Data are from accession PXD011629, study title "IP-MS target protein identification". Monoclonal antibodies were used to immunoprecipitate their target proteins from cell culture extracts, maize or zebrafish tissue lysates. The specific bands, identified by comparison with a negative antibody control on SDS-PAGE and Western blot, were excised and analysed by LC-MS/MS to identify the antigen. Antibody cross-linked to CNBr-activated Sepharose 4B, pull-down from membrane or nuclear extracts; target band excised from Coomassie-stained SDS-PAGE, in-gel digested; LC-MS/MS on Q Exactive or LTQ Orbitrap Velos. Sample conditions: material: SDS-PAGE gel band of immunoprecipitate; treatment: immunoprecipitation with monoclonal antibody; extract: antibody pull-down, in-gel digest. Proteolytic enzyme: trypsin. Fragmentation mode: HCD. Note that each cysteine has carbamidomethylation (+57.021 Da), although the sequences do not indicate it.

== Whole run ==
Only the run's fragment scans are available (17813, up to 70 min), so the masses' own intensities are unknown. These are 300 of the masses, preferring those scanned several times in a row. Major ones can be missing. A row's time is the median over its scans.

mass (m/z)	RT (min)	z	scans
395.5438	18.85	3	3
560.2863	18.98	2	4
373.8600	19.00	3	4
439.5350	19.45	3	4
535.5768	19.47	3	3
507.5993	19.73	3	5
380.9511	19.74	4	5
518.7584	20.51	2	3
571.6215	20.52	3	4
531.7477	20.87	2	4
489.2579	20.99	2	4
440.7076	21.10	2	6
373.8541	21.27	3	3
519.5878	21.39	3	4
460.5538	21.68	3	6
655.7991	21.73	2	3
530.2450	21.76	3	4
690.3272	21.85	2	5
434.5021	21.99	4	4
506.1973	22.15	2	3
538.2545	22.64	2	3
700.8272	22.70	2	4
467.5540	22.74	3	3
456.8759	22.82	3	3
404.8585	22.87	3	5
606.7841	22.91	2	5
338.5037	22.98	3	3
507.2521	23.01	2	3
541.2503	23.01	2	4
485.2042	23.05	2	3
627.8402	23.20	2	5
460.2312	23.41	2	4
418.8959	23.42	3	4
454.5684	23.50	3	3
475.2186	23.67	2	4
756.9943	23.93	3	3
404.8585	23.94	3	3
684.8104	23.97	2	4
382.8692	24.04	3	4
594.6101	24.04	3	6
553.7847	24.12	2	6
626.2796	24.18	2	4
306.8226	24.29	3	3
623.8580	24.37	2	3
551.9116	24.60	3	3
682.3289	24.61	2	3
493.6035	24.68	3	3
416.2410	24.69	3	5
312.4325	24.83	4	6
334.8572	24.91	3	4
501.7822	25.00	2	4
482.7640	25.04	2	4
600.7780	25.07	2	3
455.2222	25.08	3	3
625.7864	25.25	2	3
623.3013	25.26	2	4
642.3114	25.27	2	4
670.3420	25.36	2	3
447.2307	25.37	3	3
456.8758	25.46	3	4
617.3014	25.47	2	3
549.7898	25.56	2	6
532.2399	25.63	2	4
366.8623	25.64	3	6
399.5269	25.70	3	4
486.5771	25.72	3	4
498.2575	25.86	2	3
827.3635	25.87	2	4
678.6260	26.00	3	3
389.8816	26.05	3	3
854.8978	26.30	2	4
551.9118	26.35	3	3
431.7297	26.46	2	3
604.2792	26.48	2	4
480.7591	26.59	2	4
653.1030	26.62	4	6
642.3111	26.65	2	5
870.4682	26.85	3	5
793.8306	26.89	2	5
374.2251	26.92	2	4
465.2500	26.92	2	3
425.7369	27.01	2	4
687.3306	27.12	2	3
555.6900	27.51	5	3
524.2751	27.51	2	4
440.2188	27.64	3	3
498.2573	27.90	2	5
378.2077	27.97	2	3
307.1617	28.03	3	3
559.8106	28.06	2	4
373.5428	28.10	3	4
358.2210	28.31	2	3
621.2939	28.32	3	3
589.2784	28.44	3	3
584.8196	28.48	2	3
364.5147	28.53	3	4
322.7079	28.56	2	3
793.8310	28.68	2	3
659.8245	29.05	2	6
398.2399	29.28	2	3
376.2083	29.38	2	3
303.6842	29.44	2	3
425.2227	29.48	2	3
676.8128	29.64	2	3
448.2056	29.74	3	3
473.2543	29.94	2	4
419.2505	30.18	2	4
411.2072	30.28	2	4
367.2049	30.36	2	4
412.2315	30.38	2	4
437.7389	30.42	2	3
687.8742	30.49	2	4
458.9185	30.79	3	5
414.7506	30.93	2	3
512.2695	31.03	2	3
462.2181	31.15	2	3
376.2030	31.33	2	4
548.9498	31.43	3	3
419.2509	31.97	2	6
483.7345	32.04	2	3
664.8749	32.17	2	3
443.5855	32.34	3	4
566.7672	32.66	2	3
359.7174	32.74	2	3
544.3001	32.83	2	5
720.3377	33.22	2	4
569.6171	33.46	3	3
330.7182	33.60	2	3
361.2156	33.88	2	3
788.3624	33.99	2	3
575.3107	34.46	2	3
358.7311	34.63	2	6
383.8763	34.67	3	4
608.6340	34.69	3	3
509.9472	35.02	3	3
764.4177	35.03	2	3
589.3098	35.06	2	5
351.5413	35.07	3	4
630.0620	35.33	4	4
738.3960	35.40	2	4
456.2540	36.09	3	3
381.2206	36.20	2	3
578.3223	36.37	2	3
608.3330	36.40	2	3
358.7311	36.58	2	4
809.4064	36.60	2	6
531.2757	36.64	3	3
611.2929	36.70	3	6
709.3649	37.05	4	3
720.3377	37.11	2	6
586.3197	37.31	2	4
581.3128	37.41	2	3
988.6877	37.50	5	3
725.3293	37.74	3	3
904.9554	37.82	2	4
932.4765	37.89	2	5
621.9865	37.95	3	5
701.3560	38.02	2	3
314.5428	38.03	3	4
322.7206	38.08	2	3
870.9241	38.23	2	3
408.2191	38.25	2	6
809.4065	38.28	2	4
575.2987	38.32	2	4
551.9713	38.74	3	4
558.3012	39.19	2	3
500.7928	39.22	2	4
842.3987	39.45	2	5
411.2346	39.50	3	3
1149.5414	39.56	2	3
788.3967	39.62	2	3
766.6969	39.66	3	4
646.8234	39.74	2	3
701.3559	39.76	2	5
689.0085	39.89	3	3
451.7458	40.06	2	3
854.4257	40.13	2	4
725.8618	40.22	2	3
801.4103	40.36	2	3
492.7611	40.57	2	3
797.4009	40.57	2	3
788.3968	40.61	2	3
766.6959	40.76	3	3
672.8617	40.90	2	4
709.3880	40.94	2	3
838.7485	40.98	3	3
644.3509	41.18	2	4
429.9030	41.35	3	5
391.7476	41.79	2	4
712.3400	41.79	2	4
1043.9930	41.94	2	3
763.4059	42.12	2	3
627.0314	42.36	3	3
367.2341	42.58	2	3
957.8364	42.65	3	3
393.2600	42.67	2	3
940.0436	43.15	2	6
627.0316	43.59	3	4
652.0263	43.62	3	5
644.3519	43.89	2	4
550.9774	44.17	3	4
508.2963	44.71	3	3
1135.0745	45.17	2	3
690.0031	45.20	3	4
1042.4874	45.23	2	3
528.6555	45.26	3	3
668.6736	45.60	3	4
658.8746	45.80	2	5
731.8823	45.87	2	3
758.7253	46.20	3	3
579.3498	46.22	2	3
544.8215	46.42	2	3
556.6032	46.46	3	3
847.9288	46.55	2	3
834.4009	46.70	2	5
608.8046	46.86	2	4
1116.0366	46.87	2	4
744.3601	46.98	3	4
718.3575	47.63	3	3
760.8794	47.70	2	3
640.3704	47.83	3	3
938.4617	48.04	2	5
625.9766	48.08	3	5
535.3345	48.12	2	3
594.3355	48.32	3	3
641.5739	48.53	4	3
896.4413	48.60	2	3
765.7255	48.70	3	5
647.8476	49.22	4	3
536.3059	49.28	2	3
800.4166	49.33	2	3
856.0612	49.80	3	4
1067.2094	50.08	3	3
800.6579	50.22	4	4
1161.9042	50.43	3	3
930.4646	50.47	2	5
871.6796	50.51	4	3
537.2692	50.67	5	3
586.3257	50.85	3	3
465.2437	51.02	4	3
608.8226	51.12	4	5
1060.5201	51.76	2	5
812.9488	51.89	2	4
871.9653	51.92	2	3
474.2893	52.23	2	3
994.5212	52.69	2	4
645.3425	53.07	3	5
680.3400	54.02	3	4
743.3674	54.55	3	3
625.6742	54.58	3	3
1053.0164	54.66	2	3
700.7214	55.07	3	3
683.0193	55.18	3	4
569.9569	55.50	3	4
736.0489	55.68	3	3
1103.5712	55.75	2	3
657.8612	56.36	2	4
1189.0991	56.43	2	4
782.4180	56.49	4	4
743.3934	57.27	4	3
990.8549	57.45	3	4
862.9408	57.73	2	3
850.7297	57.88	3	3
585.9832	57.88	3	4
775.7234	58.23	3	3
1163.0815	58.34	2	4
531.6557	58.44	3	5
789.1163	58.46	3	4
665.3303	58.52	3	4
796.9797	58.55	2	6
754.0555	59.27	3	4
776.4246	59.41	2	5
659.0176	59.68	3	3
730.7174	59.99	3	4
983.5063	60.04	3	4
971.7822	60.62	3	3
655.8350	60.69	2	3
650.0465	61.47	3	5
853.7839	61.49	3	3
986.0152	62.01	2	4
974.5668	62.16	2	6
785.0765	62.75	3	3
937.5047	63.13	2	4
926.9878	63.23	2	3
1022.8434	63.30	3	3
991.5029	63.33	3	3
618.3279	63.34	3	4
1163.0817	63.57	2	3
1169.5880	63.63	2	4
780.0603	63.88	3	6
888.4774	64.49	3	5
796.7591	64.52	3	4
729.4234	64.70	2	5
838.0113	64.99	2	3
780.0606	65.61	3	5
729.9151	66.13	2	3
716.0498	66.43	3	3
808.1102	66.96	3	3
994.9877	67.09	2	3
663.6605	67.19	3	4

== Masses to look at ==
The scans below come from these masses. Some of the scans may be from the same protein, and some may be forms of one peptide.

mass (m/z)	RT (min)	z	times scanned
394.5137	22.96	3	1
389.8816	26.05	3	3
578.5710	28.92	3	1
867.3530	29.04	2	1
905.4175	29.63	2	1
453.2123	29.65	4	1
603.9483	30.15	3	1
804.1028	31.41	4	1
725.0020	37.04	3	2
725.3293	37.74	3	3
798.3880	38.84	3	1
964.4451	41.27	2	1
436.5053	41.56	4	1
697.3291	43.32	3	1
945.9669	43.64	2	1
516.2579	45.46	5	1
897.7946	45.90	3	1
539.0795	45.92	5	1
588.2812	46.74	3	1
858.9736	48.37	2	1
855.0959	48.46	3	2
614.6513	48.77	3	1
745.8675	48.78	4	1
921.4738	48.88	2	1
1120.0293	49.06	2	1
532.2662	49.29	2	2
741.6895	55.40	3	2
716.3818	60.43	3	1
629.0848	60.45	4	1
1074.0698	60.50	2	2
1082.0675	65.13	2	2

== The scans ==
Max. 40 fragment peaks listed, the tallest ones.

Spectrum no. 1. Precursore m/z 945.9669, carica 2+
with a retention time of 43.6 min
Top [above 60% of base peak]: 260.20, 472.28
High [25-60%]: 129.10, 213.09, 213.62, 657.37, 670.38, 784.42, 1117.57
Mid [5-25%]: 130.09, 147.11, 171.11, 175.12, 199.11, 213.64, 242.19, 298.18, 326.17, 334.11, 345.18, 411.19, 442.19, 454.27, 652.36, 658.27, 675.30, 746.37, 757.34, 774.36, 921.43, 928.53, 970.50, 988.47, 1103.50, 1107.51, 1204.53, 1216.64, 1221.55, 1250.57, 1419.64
Candidates, best first:
  KTDNSEVFWNPTPDIK (prob. 0.99)
Protein: Oxysterol-binding protein-related protein 8 (OSBPL8, Q9BZF1, Homo sapiens)
Annotated peaks:
147.11 → y1
260.20 → y2
472.28 → y4
670.38 → y6
784.42 → y7
970.50 → y8
1117.57 → y9
1216.64 → y10
345.18 → b3
675.30 → b6
774.36 → b7
921.43 → b8
1107.51 → b9
1221.55 → b10
1419.64 → b12
129.10 → y1-H2O
130.09 → y1-NH3
242.19 → y2-H2O
454.27 → y4-H2O
652.36 → y6-H2O
442.19 → b4-NH3
658.27 → b6-NH3
757.34 → b7-NH3
1204.53 → b10-NH3
746.37 → a7
171.11 → internal PT-CO
199.11 → internal PT
213.09 → internal PD
326.17 → internal PDI
411.19 → internal PTPD
Likely interfering peptide: GEM(+15.99)CFFDSEDPANSLR (2+, m/z 945.89): y1 175.12, b3 334.11, y6 657.37, y9 988.47, y10 1103.50, y11 1250.57

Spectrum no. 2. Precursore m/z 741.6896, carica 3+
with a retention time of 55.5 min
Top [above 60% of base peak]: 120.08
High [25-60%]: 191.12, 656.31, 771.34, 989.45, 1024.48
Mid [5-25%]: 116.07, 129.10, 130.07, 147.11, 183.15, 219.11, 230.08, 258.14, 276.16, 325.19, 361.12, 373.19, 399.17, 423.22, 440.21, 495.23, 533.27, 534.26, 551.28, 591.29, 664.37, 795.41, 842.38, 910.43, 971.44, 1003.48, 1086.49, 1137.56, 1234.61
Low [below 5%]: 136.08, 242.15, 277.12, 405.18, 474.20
Candidates, best first:
  FADTRPWDPLNDMIQFEK (prob. 0.99)
Protein: Oxysterol-binding protein-related protein 8 (OSBPL8, Q9BZF1, Homo sapiens)
Annotated peaks:
147.11 → y1
276.16 → y2
423.22 → y3
551.28 → y4
664.37 → y5
795.41 → y6
910.43 → y7
1024.48 → y8
1137.56 → y9
1234.61 → y10
219.11 → b2
591.29 → b5
989.45 → b8
495.23 → b8++
1086.49 → b9
129.10 → y1-H2O
258.14 → y2-H2O
533.27 → y4-H2O
534.26 → y4-NH3
971.44 → b8-H2O
771.34 → b13-H2O++
191.12 → a2
230.08 → internal ND
242.15 → internal IQ
277.12 → internal FE
325.19 → internal PLN
361.12 → internal NDM
373.19 → internal DTR
399.17 → internal PWD
405.18 → internal QFE
440.21 → internal DPLN
474.20 → internal LNDM
120.08 → immonium F

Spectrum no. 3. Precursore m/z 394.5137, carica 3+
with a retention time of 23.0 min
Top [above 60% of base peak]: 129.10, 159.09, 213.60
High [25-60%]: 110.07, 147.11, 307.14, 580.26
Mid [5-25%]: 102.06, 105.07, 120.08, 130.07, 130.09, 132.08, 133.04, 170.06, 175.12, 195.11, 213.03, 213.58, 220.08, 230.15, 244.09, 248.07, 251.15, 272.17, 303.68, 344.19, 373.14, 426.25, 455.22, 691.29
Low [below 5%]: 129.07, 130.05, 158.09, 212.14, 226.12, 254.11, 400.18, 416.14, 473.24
Candidates, best first:
  TKNEEWSCK (prob. 0.99)
Protein: Oxysterol-binding protein-related protein 8 (OSBPL8, Q9BZF1, Homo sapiens)
Annotated peaks:
147.11 → y1
307.14 → y2
580.26 → y4
230.15 → b2
344.19 → b3
473.24 → b4
129.10 → y1-H2O
130.09 → y1-NH3
691.29 → y5-H2O
212.14 → b2-H2O
455.22 → b4-H2O
373.14 → internal NEE
102.06 → immonium E
133.04 → immonium C(cam)
159.09 → immonium W

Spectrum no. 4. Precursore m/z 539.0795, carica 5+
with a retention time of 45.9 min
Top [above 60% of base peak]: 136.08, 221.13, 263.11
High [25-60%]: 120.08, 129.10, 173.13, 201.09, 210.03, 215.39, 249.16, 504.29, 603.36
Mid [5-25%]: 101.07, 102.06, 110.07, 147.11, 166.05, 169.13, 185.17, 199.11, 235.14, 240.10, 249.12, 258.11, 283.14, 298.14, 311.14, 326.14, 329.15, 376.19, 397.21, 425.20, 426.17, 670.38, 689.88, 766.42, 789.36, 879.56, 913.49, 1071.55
Candidates, best first:
  TFYIAEQVSHHPPISAFYVSNRK (prob. 0.90)
Protein: Oxysterol-binding protein-related protein 8 (OSBPL8, Q9BZF1, Homo sapiens)
Annotated peaks:
147.11 → y1
504.29 → y4
603.36 → y5
766.42 → y6
913.49 → y7
1071.55 → y9
689.88 → y12++
249.12 → b2
129.10 → y1-H2O
221.13 → a2
201.09 → internal AE
240.10 → internal EQ-H2O
258.11 → internal EQ
283.14 → internal FY-CO
311.14 → internal FY
329.15 → internal AEQ
101.07 → immonium Q
102.06 → immonium E
110.07 → immonium H
120.08 → immonium F
136.08 → immonium Y

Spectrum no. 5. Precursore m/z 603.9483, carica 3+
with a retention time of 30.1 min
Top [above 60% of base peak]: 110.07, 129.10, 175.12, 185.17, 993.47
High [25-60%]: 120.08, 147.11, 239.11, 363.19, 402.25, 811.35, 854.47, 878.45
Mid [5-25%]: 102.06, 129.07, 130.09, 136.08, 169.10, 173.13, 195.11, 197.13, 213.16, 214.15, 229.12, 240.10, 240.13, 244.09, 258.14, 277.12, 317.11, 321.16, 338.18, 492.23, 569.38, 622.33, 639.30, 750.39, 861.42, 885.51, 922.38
Candidates, best first:
  HTVKFEEQGDFESEK (prob. 0.99)
Protein: Oxysterol-binding protein-related protein 8 (OSBPL8, Q9BZF1, Homo sapiens)
Annotated peaks:
147.11 → y1
363.19 → y3
492.23 → y4
639.30 → y5
811.35 → y7
239.11 → b2
338.18 → b3
129.10 → y1-H2O
130.09 → y1-NH3
258.14 → y2-H2O
922.38 → y8-NH3
102.06 → immonium E
110.07 → immonium H
120.08 → immonium F

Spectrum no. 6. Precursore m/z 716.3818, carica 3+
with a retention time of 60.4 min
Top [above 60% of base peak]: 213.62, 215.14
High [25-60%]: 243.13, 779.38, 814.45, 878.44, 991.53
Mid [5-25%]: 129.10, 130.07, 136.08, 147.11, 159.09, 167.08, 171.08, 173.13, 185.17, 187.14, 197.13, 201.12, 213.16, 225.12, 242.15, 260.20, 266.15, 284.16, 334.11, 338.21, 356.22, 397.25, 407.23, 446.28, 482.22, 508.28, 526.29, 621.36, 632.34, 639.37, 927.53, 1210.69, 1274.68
Candidates, best first:
  ELLSTITDPSVIVM(+15.99)ADWLK (prob. 0.99)
Protein: Oxysterol-binding protein-related protein 8 (OSBPL8, Q9BZF1, Homo sapiens)
Annotated peaks:
147.11 → y1
260.20 → y2
446.28 → y3
632.34 → y5
779.38 → y6
878.44 → y7
991.53 → y8
1274.68 → y11
243.13 → b2
356.22 → b3
129.10 → y1-H2O
814.45 → y7-CH4SO
927.53 → y8-CH4SO
1210.69 → y11-CH4SO
225.12 → b2-H2O
338.21 → b3-H2O
526.29 → b5-H2O
639.37 → b6-H2O
215.14 → a2
173.13 → internal LS-CO
185.17 → internal VI-CO
201.12 → internal LS
213.16 → internal VI
266.15 → internal PSV-H2O
284.16 → internal PSV
334.11 → internal M(+15.99)AD
397.25 → internal PSVI
159.09 → immonium W

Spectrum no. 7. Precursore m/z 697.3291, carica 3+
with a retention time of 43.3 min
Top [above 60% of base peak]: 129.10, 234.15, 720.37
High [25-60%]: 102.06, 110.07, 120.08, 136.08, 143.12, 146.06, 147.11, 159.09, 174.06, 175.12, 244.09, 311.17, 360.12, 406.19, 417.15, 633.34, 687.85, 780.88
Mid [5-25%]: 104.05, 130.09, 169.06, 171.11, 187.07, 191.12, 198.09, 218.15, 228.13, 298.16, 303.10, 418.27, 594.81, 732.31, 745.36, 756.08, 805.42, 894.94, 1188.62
Candidates, best first:
  (+42.01)-MEGGLADGEPDRTSLLGDSK (prob. 0.99)
Protein: Oxysterol-binding protein-related protein 8 (OSBPL8, Q9BZF1, Homo sapiens)
Annotated peaks:
147.11 → y1
234.15 → y2
406.19 → y4
1188.62 → y11
594.81 → y11++
687.85 → y13++
745.36 → y14++
780.88 → y15++
174.06 → b1
303.10 → b2
360.12 → b3
417.15 → b4
129.10 → y1-H2O
130.09 → y1-NH3
146.06 → a1
143.12 → internal GL-CO
169.06 → internal EG-H2O
171.11 → internal GL
187.07 → internal EG
228.13 → internal GGL
244.09 → internal EGG
102.06 → immonium E
104.05 → immonium M

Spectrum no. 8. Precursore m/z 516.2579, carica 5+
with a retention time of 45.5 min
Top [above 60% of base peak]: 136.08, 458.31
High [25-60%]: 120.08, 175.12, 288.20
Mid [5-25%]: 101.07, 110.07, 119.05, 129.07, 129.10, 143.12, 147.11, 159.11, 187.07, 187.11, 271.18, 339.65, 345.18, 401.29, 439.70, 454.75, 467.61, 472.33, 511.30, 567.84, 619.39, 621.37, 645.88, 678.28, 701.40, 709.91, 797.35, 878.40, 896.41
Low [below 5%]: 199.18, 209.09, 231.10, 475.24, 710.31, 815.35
Candidates, best first:
  EGKEHDLSVSSDSTHVTFYGLLR (prob. 0.90)
Protein: Oxysterol-binding protein-related protein 8 (OSBPL8, Q9BZF1, Homo sapiens)
Annotated peaks:
175.12 → y1
288.20 → y2
401.29 → y3
458.31 → y4
621.37 → y5
187.07 → b2
896.41 → b8
271.18 → y2-NH3
678.28 → b6-H2O
339.65 → b6-H2O++
878.40 → b8-H2O
439.70 → b8-H2O++
159.11 → internal SV-CO
187.11 → internal SV
110.07 → immonium H
120.08 → immonium F
136.08 → immonium Y

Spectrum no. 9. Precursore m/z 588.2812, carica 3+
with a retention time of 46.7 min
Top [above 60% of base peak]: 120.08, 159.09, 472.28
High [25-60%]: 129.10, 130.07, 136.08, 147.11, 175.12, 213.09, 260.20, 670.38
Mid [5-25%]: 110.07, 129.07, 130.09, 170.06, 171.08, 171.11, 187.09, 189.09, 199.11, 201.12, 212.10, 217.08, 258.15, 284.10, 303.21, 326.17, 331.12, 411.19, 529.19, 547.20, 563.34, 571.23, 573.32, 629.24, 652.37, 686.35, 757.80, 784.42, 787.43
Compared with scan 1, this peptide measures about 128.10 Da lighter. Shared peaks include that scan's y1, y2, y4, y6 and y7. Shifted by that mass: that scan's b3 to 217.08 (b2 here), b6 to 547.20 (b5 here).
Candidates, best first:
  TDNSEVFWNPTPDIK (prob. 0.99)
Protein: Oxysterol-binding protein-related protein 8 (OSBPL8, Q9BZF1, Homo sapiens)
Annotated peaks:
147.11 → y1
260.20 → y2
472.28 → y4
573.32 → y5
670.38 → y6
784.42 → y7
217.08 → b2
331.12 → b3
547.20 → b5
129.10 → y1-H2O
130.09 → y1-NH3
652.37 → y6-H2O
529.19 → b5-H2O
629.24 → b6-NH3
189.09 → a2
171.11 → internal PT-CO
199.11 → internal PT
212.10 → internal NP
213.09 → internal PD
326.17 → internal PDI
411.19 → internal PTPD
120.08 → immonium F
159.09 → immonium W

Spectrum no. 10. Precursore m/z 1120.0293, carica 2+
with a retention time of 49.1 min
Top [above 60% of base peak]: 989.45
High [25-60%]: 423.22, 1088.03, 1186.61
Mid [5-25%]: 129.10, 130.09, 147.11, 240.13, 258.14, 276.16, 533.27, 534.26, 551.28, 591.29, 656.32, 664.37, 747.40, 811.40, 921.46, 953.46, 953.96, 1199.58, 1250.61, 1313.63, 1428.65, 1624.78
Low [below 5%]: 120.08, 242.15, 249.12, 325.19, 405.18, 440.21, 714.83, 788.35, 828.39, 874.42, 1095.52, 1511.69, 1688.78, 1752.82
Compared with scan 2, this peptide measures about 16.00 Da heavier. Recurring here: that scan's b5, b8, y1, y2, y3, y4 and y5. Moved by the same mass: scan 2's y6 to 811.40, y10 to 1250.61.
Candidates, best first:
  FADTRPWDPLNDM(+15.99)IQFEK (prob. 0.99)
Protein: Oxysterol-binding protein-related protein 8 (OSBPL8, Q9BZF1, Homo sapiens)
Annotated peaks:
147.11 → y1
276.16 → y2
423.22 → y3
551.28 → y4
664.37 → y5
811.40 → y6
1250.61 → y10
953.46 → y15++
591.29 → b5
874.42 → b7
989.45 → b8
1199.58 → b10
1313.63 → b11
1428.65 → b12
714.83 → b12++
788.35 → b13++
1688.78 → b14
129.10 → y1-H2O
130.09 → y1-NH3
258.14 → y2-H2O
533.27 → y4-H2O
534.26 → y4-NH3
747.40 → y6-CH4SO
1186.61 → y10-CH4SO
921.46 → y15-CH4SO++
1511.69 → b13-CH4SO
1624.78 → b14-CH4SO
1088.03 → prec-CH4SO++
242.15 → internal IQ
325.19 → internal PLN
405.18 → internal QFE
440.21 → internal DPLN
120.08 → immonium F
953.96 → y15++ isotope

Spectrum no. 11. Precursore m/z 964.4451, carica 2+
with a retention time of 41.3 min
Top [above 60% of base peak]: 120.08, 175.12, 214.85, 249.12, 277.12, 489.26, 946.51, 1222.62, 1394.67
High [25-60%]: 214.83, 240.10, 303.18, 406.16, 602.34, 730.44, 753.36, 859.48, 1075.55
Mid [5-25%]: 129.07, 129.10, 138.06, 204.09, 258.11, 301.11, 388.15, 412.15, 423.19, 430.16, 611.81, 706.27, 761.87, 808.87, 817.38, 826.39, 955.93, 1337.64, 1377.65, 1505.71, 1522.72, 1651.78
Candidates, best first:
  FEEQGDFESEKLWQR (prob. 0.99)
Protein: Oxysterol-binding protein-related protein 8 (OSBPL8, Q9BZF1, Homo sapiens)
Annotated peaks:
175.12 → y1
303.18 → y2
489.26 → y3
602.34 → y4
730.44 → y5
859.48 → y6
946.51 → y7
1075.55 → y8
1222.62 → y9
611.81 → y9++
1337.64 → y10
1394.67 → y11
1522.72 → y12
761.87 → y12++
1651.78 → y13
826.39 → y13++
277.12 → b2
406.16 → b3
706.27 → b6
1377.65 → y11-NH3
1505.71 → y12-NH3
753.36 → y12-NH3++
817.38 → y13-H2O++
388.15 → b3-H2O
249.12 → a2
955.93 → prec-NH3++
240.10 → internal EQ-H2O
258.11 → internal EQ
301.11 → internal QGD
430.16 → internal EQGD
120.08 → immonium F

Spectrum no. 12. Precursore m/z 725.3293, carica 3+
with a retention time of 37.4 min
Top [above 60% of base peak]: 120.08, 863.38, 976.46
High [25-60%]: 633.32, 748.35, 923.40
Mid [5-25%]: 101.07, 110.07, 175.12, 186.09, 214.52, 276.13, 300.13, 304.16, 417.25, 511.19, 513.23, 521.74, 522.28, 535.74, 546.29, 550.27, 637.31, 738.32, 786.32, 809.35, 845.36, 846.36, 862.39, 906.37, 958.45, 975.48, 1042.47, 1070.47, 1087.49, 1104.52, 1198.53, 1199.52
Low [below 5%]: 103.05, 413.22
Candidates, best first:
  ANNLHSGDNFQLN(+0.98)DSEIER (prob. 0.98)
Protein: Oxysterol-binding protein-related protein 8 (OSBPL8, Q9BZF1, Homo sapiens)
Annotated peaks:
175.12 → y1
304.16 → y2
417.25 → y3
546.29 → y4
633.32 → y5
748.35 → y6
863.38 → y7
976.46 → y8
1104.52 → y9
186.09 → b2
300.13 → b3
413.22 → b4
550.27 → b5
637.31 → b6
809.35 → b8
923.40 → b9
1070.47 → b10
535.74 → b10++
1198.53 → b11
845.36 → y7-H2O
846.36 → y7-NH3
958.45 → y8-H2O
1087.49 → y9-NH3
906.37 → b9-NH3
522.28 → a5
1042.47 → a10
276.13 → internal FQ
101.07 → immonium Q
110.07 → immonium H
120.08 → immonium F

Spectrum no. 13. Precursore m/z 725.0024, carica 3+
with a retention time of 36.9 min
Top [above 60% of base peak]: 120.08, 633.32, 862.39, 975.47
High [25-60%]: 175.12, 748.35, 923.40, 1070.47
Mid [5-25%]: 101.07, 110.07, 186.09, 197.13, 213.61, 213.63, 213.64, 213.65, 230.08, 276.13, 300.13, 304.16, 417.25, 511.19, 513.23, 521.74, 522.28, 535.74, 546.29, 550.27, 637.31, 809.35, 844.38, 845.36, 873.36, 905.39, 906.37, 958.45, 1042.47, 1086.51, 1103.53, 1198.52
Relative to scan 12, this peptide measures about 0.98 Da lighter. Shared peaks include scan 12's b10++, b11, y1, y2, y3, y4, y5 and y6. Moved by the same mass: that scan's y7 to 862.39, y8 to 975.47, y9 to 1103.53.
Candidates, best first:
  ANNLHSGDNFQLNDSEIER (prob. 0.99)
Protein: Oxysterol-binding protein-related protein 8 (OSBPL8, Q9BZF1, Homo sapiens)
Annotated peaks:
175.12 → y1
304.16 → y2
417.25 → y3
546.29 → y4
633.32 → y5
748.35 → y6
862.39 → y7
975.47 → y8
1103.53 → y9
186.09 → b2
300.13 → b3
550.27 → b5
637.31 → b6
809.35 → b8
923.40 → b9
1070.47 → b10
535.74 → b10++
1198.52 → b11
844.38 → y7-H2O
845.36 → y7-NH3
958.45 → y8-NH3
1086.51 → y9-NH3
1042.47 → y18-H2O++
905.39 → b9-H2O
906.37 → b9-NH3
522.28 → a5
230.08 → internal DN
276.13 → internal FQ
101.07 → immonium Q
110.07 → immonium H
120.08 → immonium F

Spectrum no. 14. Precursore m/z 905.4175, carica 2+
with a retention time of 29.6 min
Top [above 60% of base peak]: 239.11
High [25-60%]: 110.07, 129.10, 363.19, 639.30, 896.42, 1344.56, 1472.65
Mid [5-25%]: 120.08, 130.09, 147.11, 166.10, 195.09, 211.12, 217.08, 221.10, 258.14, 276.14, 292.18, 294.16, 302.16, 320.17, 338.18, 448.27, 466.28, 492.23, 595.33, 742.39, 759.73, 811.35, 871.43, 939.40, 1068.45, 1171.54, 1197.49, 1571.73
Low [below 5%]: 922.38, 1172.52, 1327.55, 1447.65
Same neutral mass as scan 5, at another charge. Shared peaks include that scan's b2, b3, y1, y3, y4, y5 and y7.
Candidates, best first:
  HTVKFEEQGDFESEK (prob. 0.99)
Protein: Oxysterol-binding protein-related protein 8 (OSBPL8, Q9BZF1, Homo sapiens)
Annotated peaks:
147.11 → y1
363.19 → y3
492.23 → y4
639.30 → y5
811.35 → y7
939.40 → y8
1068.45 → y9
1197.49 → y10
1344.56 → y11
1472.65 → y12
1571.73 → y13
239.11 → b2
338.18 → b3
466.28 → b4
742.39 → b6
871.43 → b7
1171.54 → b10
1447.65 → b12
129.10 → y1-H2O
130.09 → y1-NH3
258.14 → y2-H2O
922.38 → y8-NH3
221.10 → b2-H2O
320.17 → b3-H2O
448.27 → b4-H2O
595.33 → b5-H2O
211.12 → a2
896.42 → prec-H2O++
217.08 → internal ES
110.07 → immonium H
120.08 → immonium F

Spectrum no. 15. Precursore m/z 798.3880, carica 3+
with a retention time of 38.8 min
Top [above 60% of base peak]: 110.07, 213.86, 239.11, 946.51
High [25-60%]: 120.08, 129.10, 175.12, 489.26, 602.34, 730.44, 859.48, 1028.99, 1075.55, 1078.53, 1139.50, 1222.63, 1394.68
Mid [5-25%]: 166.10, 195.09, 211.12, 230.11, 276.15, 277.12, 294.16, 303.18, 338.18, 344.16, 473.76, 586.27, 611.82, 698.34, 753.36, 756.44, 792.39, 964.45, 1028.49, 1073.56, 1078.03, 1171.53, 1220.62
Relative to scan 11, this peptide measures about 465.27 Da heavier. The peaks in common include that scan's y4, y5, y6, y7, y8, y9, y9++ and y11. Shifted by that mass: scan 11's b6 to 1171.53 (b10 here).
Candidates, best first:
  HTVKFEEQGDFESEKLWQR (prob. 0.99)
Protein: Oxysterol-binding protein-related protein 8 (OSBPL8, Q9BZF1, Homo sapiens)
Annotated peaks:
175.12 → y1
303.18 → y2
489.26 → y3
602.34 → y4
730.44 → y5
859.48 → y6
946.51 → y7
473.76 → y7++
1075.55 → y8
1222.63 → y9
611.82 → y9++
1394.68 → y11
964.45 → y15++
1028.49 → y16++
1078.03 → y17++
239.11 → b2
338.18 → b3
1171.53 → b10
586.27 → b10++
753.36 → y12-NH3++
211.12 → a2
792.39 → prec-H2O+++
277.12 → internal FE
110.07 → immonium H
120.08 → immonium F
1028.99 → y16++ isotope
1078.53 → y17++ isotope

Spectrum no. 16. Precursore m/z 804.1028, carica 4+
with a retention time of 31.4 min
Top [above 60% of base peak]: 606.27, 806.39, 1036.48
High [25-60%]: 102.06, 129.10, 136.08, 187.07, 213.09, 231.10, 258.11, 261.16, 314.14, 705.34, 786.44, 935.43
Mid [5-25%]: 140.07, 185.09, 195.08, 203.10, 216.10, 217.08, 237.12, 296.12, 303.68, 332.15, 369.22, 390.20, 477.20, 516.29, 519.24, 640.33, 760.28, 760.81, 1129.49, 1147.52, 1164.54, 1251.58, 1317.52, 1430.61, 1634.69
Candidates, best first:
  ETTYTEQSHEELGEAGEASQTETVSEENK (prob. 0.90)
Protein: Oxysterol-binding protein-related protein 8 (OSBPL8, Q9BZF1, Homo sapiens)
Annotated peaks:
261.16 → y2
390.20 → y3
519.24 → y4
606.27 → y5
705.34 → y6
806.39 → y7
935.43 → y8
1036.48 → y9
1164.54 → y10
1251.58 → y11
231.10 → b2
332.15 → b3
1634.69 → b14
129.10 → y1-H2O
1147.52 → y10-NH3
213.09 → b2-H2O
314.14 → b3-H2O
477.20 → b4-H2O
1317.52 → b11-H2O
1430.61 → b12-H2O
102.06 → a1
203.10 → a2
187.07 → internal GE
216.10 → internal QS
217.08 → internal SE
258.11 → internal EQ
136.08 → immonium Y

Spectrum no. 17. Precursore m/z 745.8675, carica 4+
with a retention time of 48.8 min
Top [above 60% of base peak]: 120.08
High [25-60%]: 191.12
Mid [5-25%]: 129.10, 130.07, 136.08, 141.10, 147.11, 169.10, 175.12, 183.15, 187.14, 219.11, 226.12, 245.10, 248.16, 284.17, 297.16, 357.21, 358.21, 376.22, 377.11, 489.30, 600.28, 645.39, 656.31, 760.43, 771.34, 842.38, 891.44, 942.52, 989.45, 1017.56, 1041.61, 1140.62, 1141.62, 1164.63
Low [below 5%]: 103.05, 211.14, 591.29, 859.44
Against scan 10, this peptide measures about 741.40 Da heavier. Recurring here: that scan's b5, b8 and y1. Shifted by that mass: that scan's y2 to 1017.56 (y9 here), y3 to 1164.63 (y10 here).
Candidates, best first:
  FADTRPWDPLNDM(+15.99)IQFEKDGVIQTK (prob. 0.99)
Protein: Oxysterol-binding protein-related protein 8 (OSBPL8, Q9BZF1, Homo sapiens)
Annotated peaks:
147.11 → y1
248.16 → y2
376.22 → y3
489.30 → y4
645.39 → y6
760.43 → y7
1017.56 → y9
1164.63 → y10
891.44 → y15++
219.11 → b2
591.29 → b5
989.45 → b8
129.10 → y1-H2O
358.21 → y3-H2O
859.44 → y15-CH4SO++
191.12 → a2
183.15 → internal PL-CO
211.14 → internal PL
377.11 → internal NDM(+15.99)
120.08 → immonium F

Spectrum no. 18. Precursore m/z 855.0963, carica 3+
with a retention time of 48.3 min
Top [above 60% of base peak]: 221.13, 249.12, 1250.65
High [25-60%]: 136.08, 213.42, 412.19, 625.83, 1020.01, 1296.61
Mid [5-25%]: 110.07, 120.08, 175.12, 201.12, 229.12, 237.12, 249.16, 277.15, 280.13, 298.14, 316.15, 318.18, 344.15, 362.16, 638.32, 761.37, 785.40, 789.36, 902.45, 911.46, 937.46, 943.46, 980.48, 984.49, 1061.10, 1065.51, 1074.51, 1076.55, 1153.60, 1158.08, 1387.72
Relative to scan 4, this peptide measures about 128.09 Da lighter. The peaks in common include scan 4's b2. Shifted by that mass, divided by the ion's charge: scan 4's y6 to 638.32 (y5 here), y7 to 785.40 (y6 here), y9 to 943.46 (y8 here), y12++ to 625.83 (y11++ here).
Candidates, best first:
  TFYIAEQVSHHPPISAFYVSNR (prob. 0.99)
Protein: Oxysterol-binding protein-related protein 8 (OSBPL8, Q9BZF1, Homo sapiens)
Annotated peaks:
175.12 → y1
638.32 → y5
785.40 → y6
943.46 → y8
1153.60 → y10
1250.65 → y11
625.83 → y11++
1387.72 → y12
984.49 → y17++
1020.01 → y18++
1076.55 → y19++
1158.08 → y20++
249.12 → b2
412.19 → b3
911.46 → y16-NH3++
1296.61 → b11-NH3
221.13 → a2
201.12 → internal IS
249.16 → internal YI-CO
277.15 → internal YI
344.15 → internal SHH-H2O
362.16 → internal SHH
110.07 → immonium H
120.08 → immonium F
136.08 → immonium Y

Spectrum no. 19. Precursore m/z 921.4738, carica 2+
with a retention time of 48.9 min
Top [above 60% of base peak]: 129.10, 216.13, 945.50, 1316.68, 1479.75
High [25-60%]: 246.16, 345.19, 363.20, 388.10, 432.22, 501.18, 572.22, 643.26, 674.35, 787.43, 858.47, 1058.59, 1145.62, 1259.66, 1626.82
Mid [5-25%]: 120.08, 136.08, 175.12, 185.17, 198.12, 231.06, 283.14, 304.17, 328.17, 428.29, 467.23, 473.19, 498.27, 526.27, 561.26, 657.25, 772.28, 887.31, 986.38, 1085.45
Candidates, best first:
  SKFYGNSLSAILEGEAR (prob. 0.99)
Protein: Oxysterol-binding protein-related protein 8 (OSBPL8, Q9BZF1, Homo sapiens)
Annotated peaks:
175.12 → y1
246.16 → y2
432.22 → y4
561.26 → y5
674.35 → y6
787.43 → y7
858.47 → y8
945.50 → y9
1058.59 → y10
1145.62 → y11
1259.66 → y12
1316.68 → y13
1479.75 → y14
1626.82 → y15
216.13 → b2
363.20 → b3
526.27 → b4
198.12 → b2-H2O
345.19 → b3-H2O
498.27 → a4
120.08 → immonium F
136.08 → immonium Y

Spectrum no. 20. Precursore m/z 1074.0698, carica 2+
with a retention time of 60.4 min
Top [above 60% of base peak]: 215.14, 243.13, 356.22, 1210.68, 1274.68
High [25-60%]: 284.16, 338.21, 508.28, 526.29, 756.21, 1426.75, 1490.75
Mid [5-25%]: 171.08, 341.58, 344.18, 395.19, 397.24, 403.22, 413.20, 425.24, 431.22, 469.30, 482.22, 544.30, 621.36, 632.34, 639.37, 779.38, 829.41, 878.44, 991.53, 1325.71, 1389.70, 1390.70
The same neutral mass as scan 6, in a different charge state and at about the same time. The peaks in common include scan 6's b2, b3, y5, y6, y7, y8 and y11.
Candidates, best first:
  ELLSTITDPSVIVM(+15.99)ADWLK (prob. 0.99)
Protein: Oxysterol-binding protein-related protein 8 (OSBPL8, Q9BZF1, Homo sapiens)
Annotated peaks:
632.34 → y5
779.38 → y6
878.44 → y7
991.53 → y8
1274.68 → y11
1389.70 → y12
1490.75 → y13
243.13 → b2
356.22 → b3
544.30 → b5
1210.68 → y11-CH4SO
1325.71 → y12-CH4SO
1426.75 → y13-CH4SO
338.21 → b3-H2O
425.24 → b4-H2O
526.29 → b5-H2O
639.37 → b6-H2O
215.14 → a2
284.16 → internal PSV
397.24 → internal PSVI
403.22 → internal STIT
431.22 → internal TITD
1390.70 → y12 isotope

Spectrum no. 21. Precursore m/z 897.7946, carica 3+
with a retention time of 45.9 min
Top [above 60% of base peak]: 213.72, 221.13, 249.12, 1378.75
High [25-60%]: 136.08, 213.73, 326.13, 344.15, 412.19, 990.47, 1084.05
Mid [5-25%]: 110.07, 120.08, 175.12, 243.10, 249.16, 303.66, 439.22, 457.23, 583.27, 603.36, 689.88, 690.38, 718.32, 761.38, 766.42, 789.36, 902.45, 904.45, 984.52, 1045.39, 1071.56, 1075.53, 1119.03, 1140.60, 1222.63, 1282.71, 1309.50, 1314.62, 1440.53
Same neutral mass as scan 4, in a different charge state and at about the same time. Shared peaks include scan 4's b2, y5, y6, y9 and y12++.
Candidates, best first:
  TFYIAEQVSHHPPISAFYVSNRK (prob. 0.90)
Protein: Oxysterol-binding protein-related protein 8 (OSBPL8, Q9BZF1, Homo sapiens)
Annotated peaks:
603.36 → y5
766.42 → y6
984.52 → y8
1071.56 → y9
1378.75 → y12
689.88 → y12++
1084.05 → y19++
1140.60 → y20++
249.12 → b2
412.19 → b3
221.13 → a2
110.07 → immonium H
120.08 → immonium F
136.08 → immonium Y
690.38 → y12++ isotope

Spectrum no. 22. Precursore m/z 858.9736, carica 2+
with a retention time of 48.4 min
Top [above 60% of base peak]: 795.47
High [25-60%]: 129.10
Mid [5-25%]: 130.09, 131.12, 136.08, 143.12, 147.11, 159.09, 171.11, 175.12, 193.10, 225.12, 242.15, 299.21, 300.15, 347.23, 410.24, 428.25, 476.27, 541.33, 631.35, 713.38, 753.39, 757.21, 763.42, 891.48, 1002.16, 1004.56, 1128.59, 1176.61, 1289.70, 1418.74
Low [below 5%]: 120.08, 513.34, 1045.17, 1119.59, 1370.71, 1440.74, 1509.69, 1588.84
Candidates, best first:
  KGIELGDIQSSIESIK (prob. 0.99)
Protein: Oxysterol-binding protein-related protein 8 (OSBPL8, Q9BZF1, Homo sapiens)
Annotated peaks:
147.11 → y1
347.23 → y3
476.27 → y4
763.42 → y7
891.48 → y8
1004.56 → y9
1119.59 → y10
1176.61 → y11
1289.70 → y12
1418.74 → y13
1588.84 → y15
299.21 → b3
428.25 → b4
541.33 → b5
713.38 → b7
1128.59 → b11
1370.71 → b13
129.10 → y1-H2O
130.09 → y1-NH3
410.24 → b4-H2O
513.34 → a5
143.12 → internal GI-CO
171.11 → internal GI
242.15 → internal IQ
300.15 → internal GIE

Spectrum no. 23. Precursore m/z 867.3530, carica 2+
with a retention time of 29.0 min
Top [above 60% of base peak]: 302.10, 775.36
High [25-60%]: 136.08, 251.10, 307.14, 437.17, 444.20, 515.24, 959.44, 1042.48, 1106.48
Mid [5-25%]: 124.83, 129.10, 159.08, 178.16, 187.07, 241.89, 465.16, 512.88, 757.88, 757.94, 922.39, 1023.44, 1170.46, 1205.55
Candidates, best first:
  GEDYVM(+15.99)TM(+15.99)PYAHCK (prob. 0.99)
Protein: Oxysterol-binding protein-related protein 8 (OSBPL8, Q9BZF1, Homo sapiens)
Annotated peaks:
307.14 → y2
444.20 → y3
515.24 → y4
775.36 → y6
922.39 → y7
1023.44 → y8
187.07 → b2
302.10 → b3
465.16 → b4
129.10 → y1-H2O
959.44 → y8-CH4SO
1106.48 → y9-CH4SO
1205.55 → y10-CH4SO
159.08 → a2
437.17 → a4
136.08 → immonium Y

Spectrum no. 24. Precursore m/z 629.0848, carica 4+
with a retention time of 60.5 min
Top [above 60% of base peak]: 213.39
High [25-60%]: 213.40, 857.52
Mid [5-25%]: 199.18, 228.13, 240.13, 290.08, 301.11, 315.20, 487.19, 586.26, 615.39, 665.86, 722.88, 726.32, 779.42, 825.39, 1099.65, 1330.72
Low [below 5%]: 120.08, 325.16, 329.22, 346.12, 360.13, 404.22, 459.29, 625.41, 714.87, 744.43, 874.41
Candidates, best first:
  N(+0.98)GQWVGTVLLNACEIIERPSKK (prob. 0.70)
  N(+0.98)GQWVGTVLLNACELIERPSKK (prob. 0.30)
Leucine and isoleucine cannot be told apart here.
Protein: Oxysterol-binding protein-related protein 8 (OSBPL8, Q9BZF1, Homo sapiens)
Annotated peaks, taking the likeliest candidate:
459.29 → y4
615.39 → y5
744.43 → y6
857.52 → y7
1099.65 → y9
1330.72 → y11
665.86 → y11++
722.88 → y12++
779.42 → y13++
301.11 → b3
487.19 → b4
586.26 → b5
726.32 → b7-H2O
825.39 → b8-H2O
228.13 → internal LN
290.08 → internal CE
346.12 → internal NAC

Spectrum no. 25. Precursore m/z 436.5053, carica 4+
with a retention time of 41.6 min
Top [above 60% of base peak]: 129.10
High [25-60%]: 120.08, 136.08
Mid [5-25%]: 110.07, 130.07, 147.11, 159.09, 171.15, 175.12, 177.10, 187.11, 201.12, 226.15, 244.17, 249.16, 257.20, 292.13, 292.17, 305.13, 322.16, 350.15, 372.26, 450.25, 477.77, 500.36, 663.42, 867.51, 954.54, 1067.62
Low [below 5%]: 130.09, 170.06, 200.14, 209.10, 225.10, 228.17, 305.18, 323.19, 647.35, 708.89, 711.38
Candidates, best first:
  VVKWYLSGFYKKPK (prob. 0.80)
  VVKWYISGFYKKPK (prob. 0.20)
Leucine and isoleucine cannot be told apart here.
Protein: Oxysterol-binding protein-related protein 8 (OSBPL8, Q9BZF1, Homo sapiens)
Annotated peaks, taking the likeliest candidate:
147.11 → y1
244.17 → y2
372.26 → y3
500.36 → y4
663.42 → y5
867.51 → y7
954.54 → y8
477.77 → y8++
1067.62 → y9
708.89 → y11++
129.10 → y1-H2O
130.09 → y1-NH3
226.15 → y2-H2O
171.15 → a2
201.12 → internal LS
228.17 → internal VK
257.20 → internal KK
292.13 → internal SGF
292.17 → internal YK
322.16 → internal WY-CO
350.15 → internal WY
120.08 → immonium F
136.08 → immonium Y
159.09 → immonium W

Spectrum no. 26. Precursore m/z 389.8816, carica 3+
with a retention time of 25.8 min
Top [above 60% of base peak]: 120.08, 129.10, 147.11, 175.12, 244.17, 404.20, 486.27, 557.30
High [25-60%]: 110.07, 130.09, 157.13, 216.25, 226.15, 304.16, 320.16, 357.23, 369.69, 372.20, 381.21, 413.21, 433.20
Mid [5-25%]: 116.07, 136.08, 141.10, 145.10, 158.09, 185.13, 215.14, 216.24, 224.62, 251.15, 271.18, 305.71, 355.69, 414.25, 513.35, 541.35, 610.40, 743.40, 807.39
Candidates, best first:
  HRTPM(+15.99)VSVPK (prob. 0.99)
Protein: Oxysterol-binding protein-related protein 8 (OSBPL8, Q9BZF1, Homo sapiens)
Annotated peaks:
147.11 → y1
244.17 → y2
320.16 → b5++
369.69 → b6++
413.21 → b7++
129.10 → y1-H2O
130.09 → y1-NH3
226.15 → y2-H2O
807.39 → b7-H2O
404.20 → b7-H2O++
110.07 → immonium H

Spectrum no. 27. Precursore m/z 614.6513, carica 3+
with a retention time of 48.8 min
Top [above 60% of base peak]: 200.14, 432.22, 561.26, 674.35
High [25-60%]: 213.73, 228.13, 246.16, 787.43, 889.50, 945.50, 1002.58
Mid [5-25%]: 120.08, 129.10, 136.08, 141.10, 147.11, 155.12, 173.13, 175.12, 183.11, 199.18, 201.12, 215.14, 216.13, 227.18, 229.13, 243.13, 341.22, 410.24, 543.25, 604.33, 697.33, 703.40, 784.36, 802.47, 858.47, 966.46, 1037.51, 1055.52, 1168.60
The same neutral mass as scan 19, at another charge and at about the same time. Recurring here: that scan's y1, y2, y4, y5, y6, y7, y8 and y9.
Candidates, best first:
  SKFYGNSLSAILEGEAR (prob. 0.99)
Protein: Oxysterol-binding protein-related protein 8 (OSBPL8, Q9BZF1, Homo sapiens)
Annotated peaks:
175.12 → y1
246.16 → y2
432.22 → y4
561.26 → y5
674.35 → y6
787.43 → y7
858.47 → y8
945.50 → y9
216.13 → b2
697.33 → b6
784.36 → b7
1055.52 → b10
1168.60 → b11
229.13 → y2-NH3
543.25 → y5-H2O
966.46 → b9-H2O
1037.51 → b10-H2O
173.13 → internal SL-CO
183.11 → internal SL-H2O
199.18 → internal IL-CO
201.12 → internal SL
215.14 → internal LE-CO
227.18 → internal IL
243.13 → internal LE
120.08 → immonium F
136.08 → immonium Y

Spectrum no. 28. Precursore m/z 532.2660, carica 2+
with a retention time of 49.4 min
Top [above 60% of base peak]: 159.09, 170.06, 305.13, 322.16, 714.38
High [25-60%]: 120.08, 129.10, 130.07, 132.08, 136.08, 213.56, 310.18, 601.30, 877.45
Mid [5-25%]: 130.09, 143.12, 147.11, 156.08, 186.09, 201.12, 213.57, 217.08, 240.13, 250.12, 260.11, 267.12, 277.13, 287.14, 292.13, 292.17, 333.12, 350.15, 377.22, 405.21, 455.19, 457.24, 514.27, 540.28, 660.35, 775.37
Candidates, best first:
  WYLSGFYK (prob. 0.80)
  WYISGFYK (prob. 0.20)
Leucine and isoleucine cannot be told apart here.
Protein: Oxysterol-binding protein-related protein 8 (OSBPL8, Q9BZF1, Homo sapiens) (or a close relative)
Annotated peaks, taking the likeliest candidate:
147.11 → y1
310.18 → y2
457.24 → y3
514.27 → y4
601.30 → y5
714.38 → y6
877.45 → y7
350.15 → b2
129.10 → y1-H2O
130.09 → y1-NH3
292.17 → y2-H2O
322.16 → a2
201.12 → internal LS
292.13 → internal SGF
405.21 → internal LSGF
455.19 → internal SGFY
120.08 → immonium F
136.08 → immonium Y
159.09 → immonium W

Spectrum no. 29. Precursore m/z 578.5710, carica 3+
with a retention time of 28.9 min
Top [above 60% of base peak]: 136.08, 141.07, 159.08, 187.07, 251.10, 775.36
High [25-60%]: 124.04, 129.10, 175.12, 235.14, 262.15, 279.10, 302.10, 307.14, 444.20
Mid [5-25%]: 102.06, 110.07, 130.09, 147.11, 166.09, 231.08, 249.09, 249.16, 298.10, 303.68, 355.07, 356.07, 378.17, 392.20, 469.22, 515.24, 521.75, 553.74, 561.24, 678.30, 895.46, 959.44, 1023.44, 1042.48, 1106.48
The same neutral mass as scan 23, in a different charge state and at about the same time. The peaks in common include scan 23's b2, b3, y2, y3, y4, y6 and y8.
Candidates, best first:
  GEDYVM(+15.99)TM(+15.99)PYAHCK (prob. 0.99)
Protein: Oxysterol-binding protein-related protein 8 (OSBPL8, Q9BZF1, Homo sapiens)
Annotated peaks:
147.11 → y1
307.14 → y2
444.20 → y3
515.24 → y4
678.30 → y5
775.36 → y6
1023.44 → y8
187.07 → b2
302.10 → b3
129.10 → y1-H2O
130.09 → y1-NH3
959.44 → y8-CH4SO
1106.48 → y9-CH4SO
159.08 → a2
231.08 → internal M(+15.99)T-H2O
249.09 → internal M(+15.99)T
251.10 → internal DY-CO
279.10 → internal DY
298.10 → internal HC
378.17 → internal DYV
469.22 → internal PYAH
102.06 → immonium E
110.07 → immonium H
136.08 → immonium Y

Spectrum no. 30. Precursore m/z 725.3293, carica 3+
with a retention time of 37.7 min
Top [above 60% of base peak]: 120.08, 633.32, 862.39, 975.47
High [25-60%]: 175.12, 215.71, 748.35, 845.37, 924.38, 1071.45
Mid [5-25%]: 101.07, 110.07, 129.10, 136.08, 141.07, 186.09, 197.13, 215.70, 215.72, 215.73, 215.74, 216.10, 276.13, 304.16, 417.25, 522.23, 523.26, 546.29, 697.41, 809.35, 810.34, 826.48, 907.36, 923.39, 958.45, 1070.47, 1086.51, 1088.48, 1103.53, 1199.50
The same precursor as scan 12 and at about the same time. A modification may sit on another residue here, which would move the fragments between the two sites. Recurring here: scan 12's b2, y1, y2, y3, y4, y5 and y6.
Candidates, best first:
  ANN(+0.98)LHSGDNFQLNDSEIER (prob. 0.60)
  ANNLHSGDN(+0.98)FQLNDSEIER (prob. 0.25)
  AN(+0.98)NLHSGDNFQLNDSEIER (prob. 0.10)
The doubt is over which residue is modified.
Protein: Oxysterol-binding protein-related protein 8 (OSBPL8, Q9BZF1, Homo sapiens)
Annotated peaks, taking the likeliest candidate:
175.12 → y1
304.16 → y2
417.25 → y3
546.29 → y4
633.32 → y5
748.35 → y6
862.39 → y7
975.47 → y8
1103.53 → y9
186.09 → b2
276.13 → b5++
810.34 → b8
924.38 → b9
1071.45 → b10
1199.50 → b11
845.37 → y7-NH3
958.45 → y8-NH3
1086.51 → y9-NH3
101.07 → immonium Q
110.07 → immonium H
120.08 → immonium F

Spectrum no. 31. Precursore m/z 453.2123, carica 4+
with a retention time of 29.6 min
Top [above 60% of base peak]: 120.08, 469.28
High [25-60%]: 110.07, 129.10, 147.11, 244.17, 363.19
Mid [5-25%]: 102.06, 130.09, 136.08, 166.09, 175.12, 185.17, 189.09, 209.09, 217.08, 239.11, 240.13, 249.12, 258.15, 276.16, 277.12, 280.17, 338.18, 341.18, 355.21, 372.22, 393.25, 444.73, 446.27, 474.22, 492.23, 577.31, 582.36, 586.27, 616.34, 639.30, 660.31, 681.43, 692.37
The same neutral mass as scan 14, at another charge and at about the same time. Recurring here: that scan's b2, b3, y1, y3, y4 and y5.
Candidates, best first:
  HTVKFEEQGDFESEK (prob. 0.99)
Protein: Oxysterol-binding protein-related protein 8 (OSBPL8, Q9BZF1, Homo sapiens)
Annotated peaks:
147.11 → y1
276.16 → y2
363.19 → y3
492.23 → y4
639.30 → y5
239.11 → b2
338.18 → b3
586.27 → b10++
129.10 → y1-H2O
130.09 → y1-NH3
258.15 → y2-H2O
474.22 → y4-H2O
189.09 → internal ES-CO
217.08 → internal ES
249.12 → internal FE-CO
277.12 → internal FE
102.06 → immonium E
110.07 → immonium H
120.08 → immonium F

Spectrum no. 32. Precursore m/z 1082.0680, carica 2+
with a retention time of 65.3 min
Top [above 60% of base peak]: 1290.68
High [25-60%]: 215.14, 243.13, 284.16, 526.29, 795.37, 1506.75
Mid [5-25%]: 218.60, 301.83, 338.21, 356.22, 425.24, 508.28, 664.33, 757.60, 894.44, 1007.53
Candidates, best first:
  ELLSTITDPSVIVMADW(+31.99)LK (prob. 0.35)
Protein: Oxysterol-binding protein-related protein 8 (OSBPL8, Q9BZF1, Homo sapiens), if the peptide is right
Annotated peaks:
664.33 → y5
795.37 → y6
894.44 → y7
1007.53 → y8
1290.68 → y11
1506.75 → y13
243.13 → b2
356.22 → b3
338.21 → b3-H2O
425.24 → b4-H2O
526.29 → b5-H2O
215.14 → a2
284.16 → internal PSV

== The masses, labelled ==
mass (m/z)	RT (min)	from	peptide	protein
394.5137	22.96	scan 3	TKNEEWSCK	OSBPL8
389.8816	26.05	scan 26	HRTPM(+15.99)VSVPK	OSBPL8
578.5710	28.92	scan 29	GEDYVM(+15.99)TM(+15.99)PYAHCK	OSBPL8
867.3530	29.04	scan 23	GEDYVM(+15.99)TM(+15.99)PYAHCK	OSBPL8
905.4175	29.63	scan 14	HTVKFEEQGDFESEK	OSBPL8
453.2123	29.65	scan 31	HTVKFEEQGDFESEK	OSBPL8
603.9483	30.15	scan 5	HTVKFEEQGDFESEK	OSBPL8
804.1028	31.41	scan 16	ETTYTEQSHEELGEAGEASQTETVSEENK	OSBPL8
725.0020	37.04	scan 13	ANNLHSGDNFQLNDSEIER	OSBPL8
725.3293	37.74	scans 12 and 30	ANNLHSGDNFQLN(+0.98)DSEIER	OSBPL8
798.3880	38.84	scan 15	HTVKFEEQGDFESEKLWQR	OSBPL8
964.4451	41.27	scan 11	FEEQGDFESEKLWQR	OSBPL8
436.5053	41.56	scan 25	VVKWYLSGFYKKPK (I or L uncertain)	OSBPL8
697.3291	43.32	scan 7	(+42.01)-MEGGLADGEPDRTSLLGDSK	OSBPL8
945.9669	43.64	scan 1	KTDNSEVFWNPTPDIK	OSBPL8
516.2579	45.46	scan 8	EGKEHDLSVSSDSTHVTFYGLLR	OSBPL8
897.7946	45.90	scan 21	TFYIAEQVSHHPPISAFYVSNRK	OSBPL8
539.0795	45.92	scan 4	TFYIAEQVSHHPPISAFYVSNRK	OSBPL8
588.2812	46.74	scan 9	TDNSEVFWNPTPDIK	OSBPL8
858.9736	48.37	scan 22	KGIELGDIQSSIESIK	OSBPL8
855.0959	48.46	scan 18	TFYIAEQVSHHPPISAFYVSNR	OSBPL8
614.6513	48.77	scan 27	SKFYGNSLSAILEGEAR	OSBPL8
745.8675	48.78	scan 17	FADTRPWDPLNDM(+15.99)IQFEKDGVIQTK	OSBPL8
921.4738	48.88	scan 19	SKFYGNSLSAILEGEAR	OSBPL8
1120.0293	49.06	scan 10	FADTRPWDPLNDM(+15.99)IQFEK	OSBPL8
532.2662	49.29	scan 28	WYLSGFYK (I or L uncertain)	OSBPL8 (or a close relative)
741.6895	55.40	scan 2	FADTRPWDPLNDMIQFEK	OSBPL8
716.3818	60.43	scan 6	ELLSTITDPSVIVM(+15.99)ADWLK	OSBPL8
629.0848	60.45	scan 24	N(+0.98)GQWVGTVLLNACEIIERPSKK (I or L uncertain)	OSBPL8
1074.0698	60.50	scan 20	ELLSTITDPSVIVM(+15.99)ADWLK	OSBPL8
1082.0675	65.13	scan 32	ELLSTITDPSVIVMADW(+31.99)LK (only a guess)	OSBPL8, if the peptide is right

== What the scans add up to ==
- Scans 1, 2, 3, 4, 5, 6, 7, 8, 9, 10, 11, 12, 13, 14, 15, 16, 17, 18, 19, 20, 21, 22, 23, 24, 25, 26, 27, 28, 29, 30 and 31: 22 peptides of Oxysterol-binding protein-related protein 8 (OSBPL8, Q9BZF1, Homo sapiens). These scans cover residues 1-20, 138-156, 184-205, 277-318, 376-404, 465-478, 505-527, 540-556, 563-576, 649-664, 671-689, 722-730, 745-769, 772-781 and 823-838 of its 889 residues. 1 of the peptides could also come from a close relative. Scan 32 may belong here too.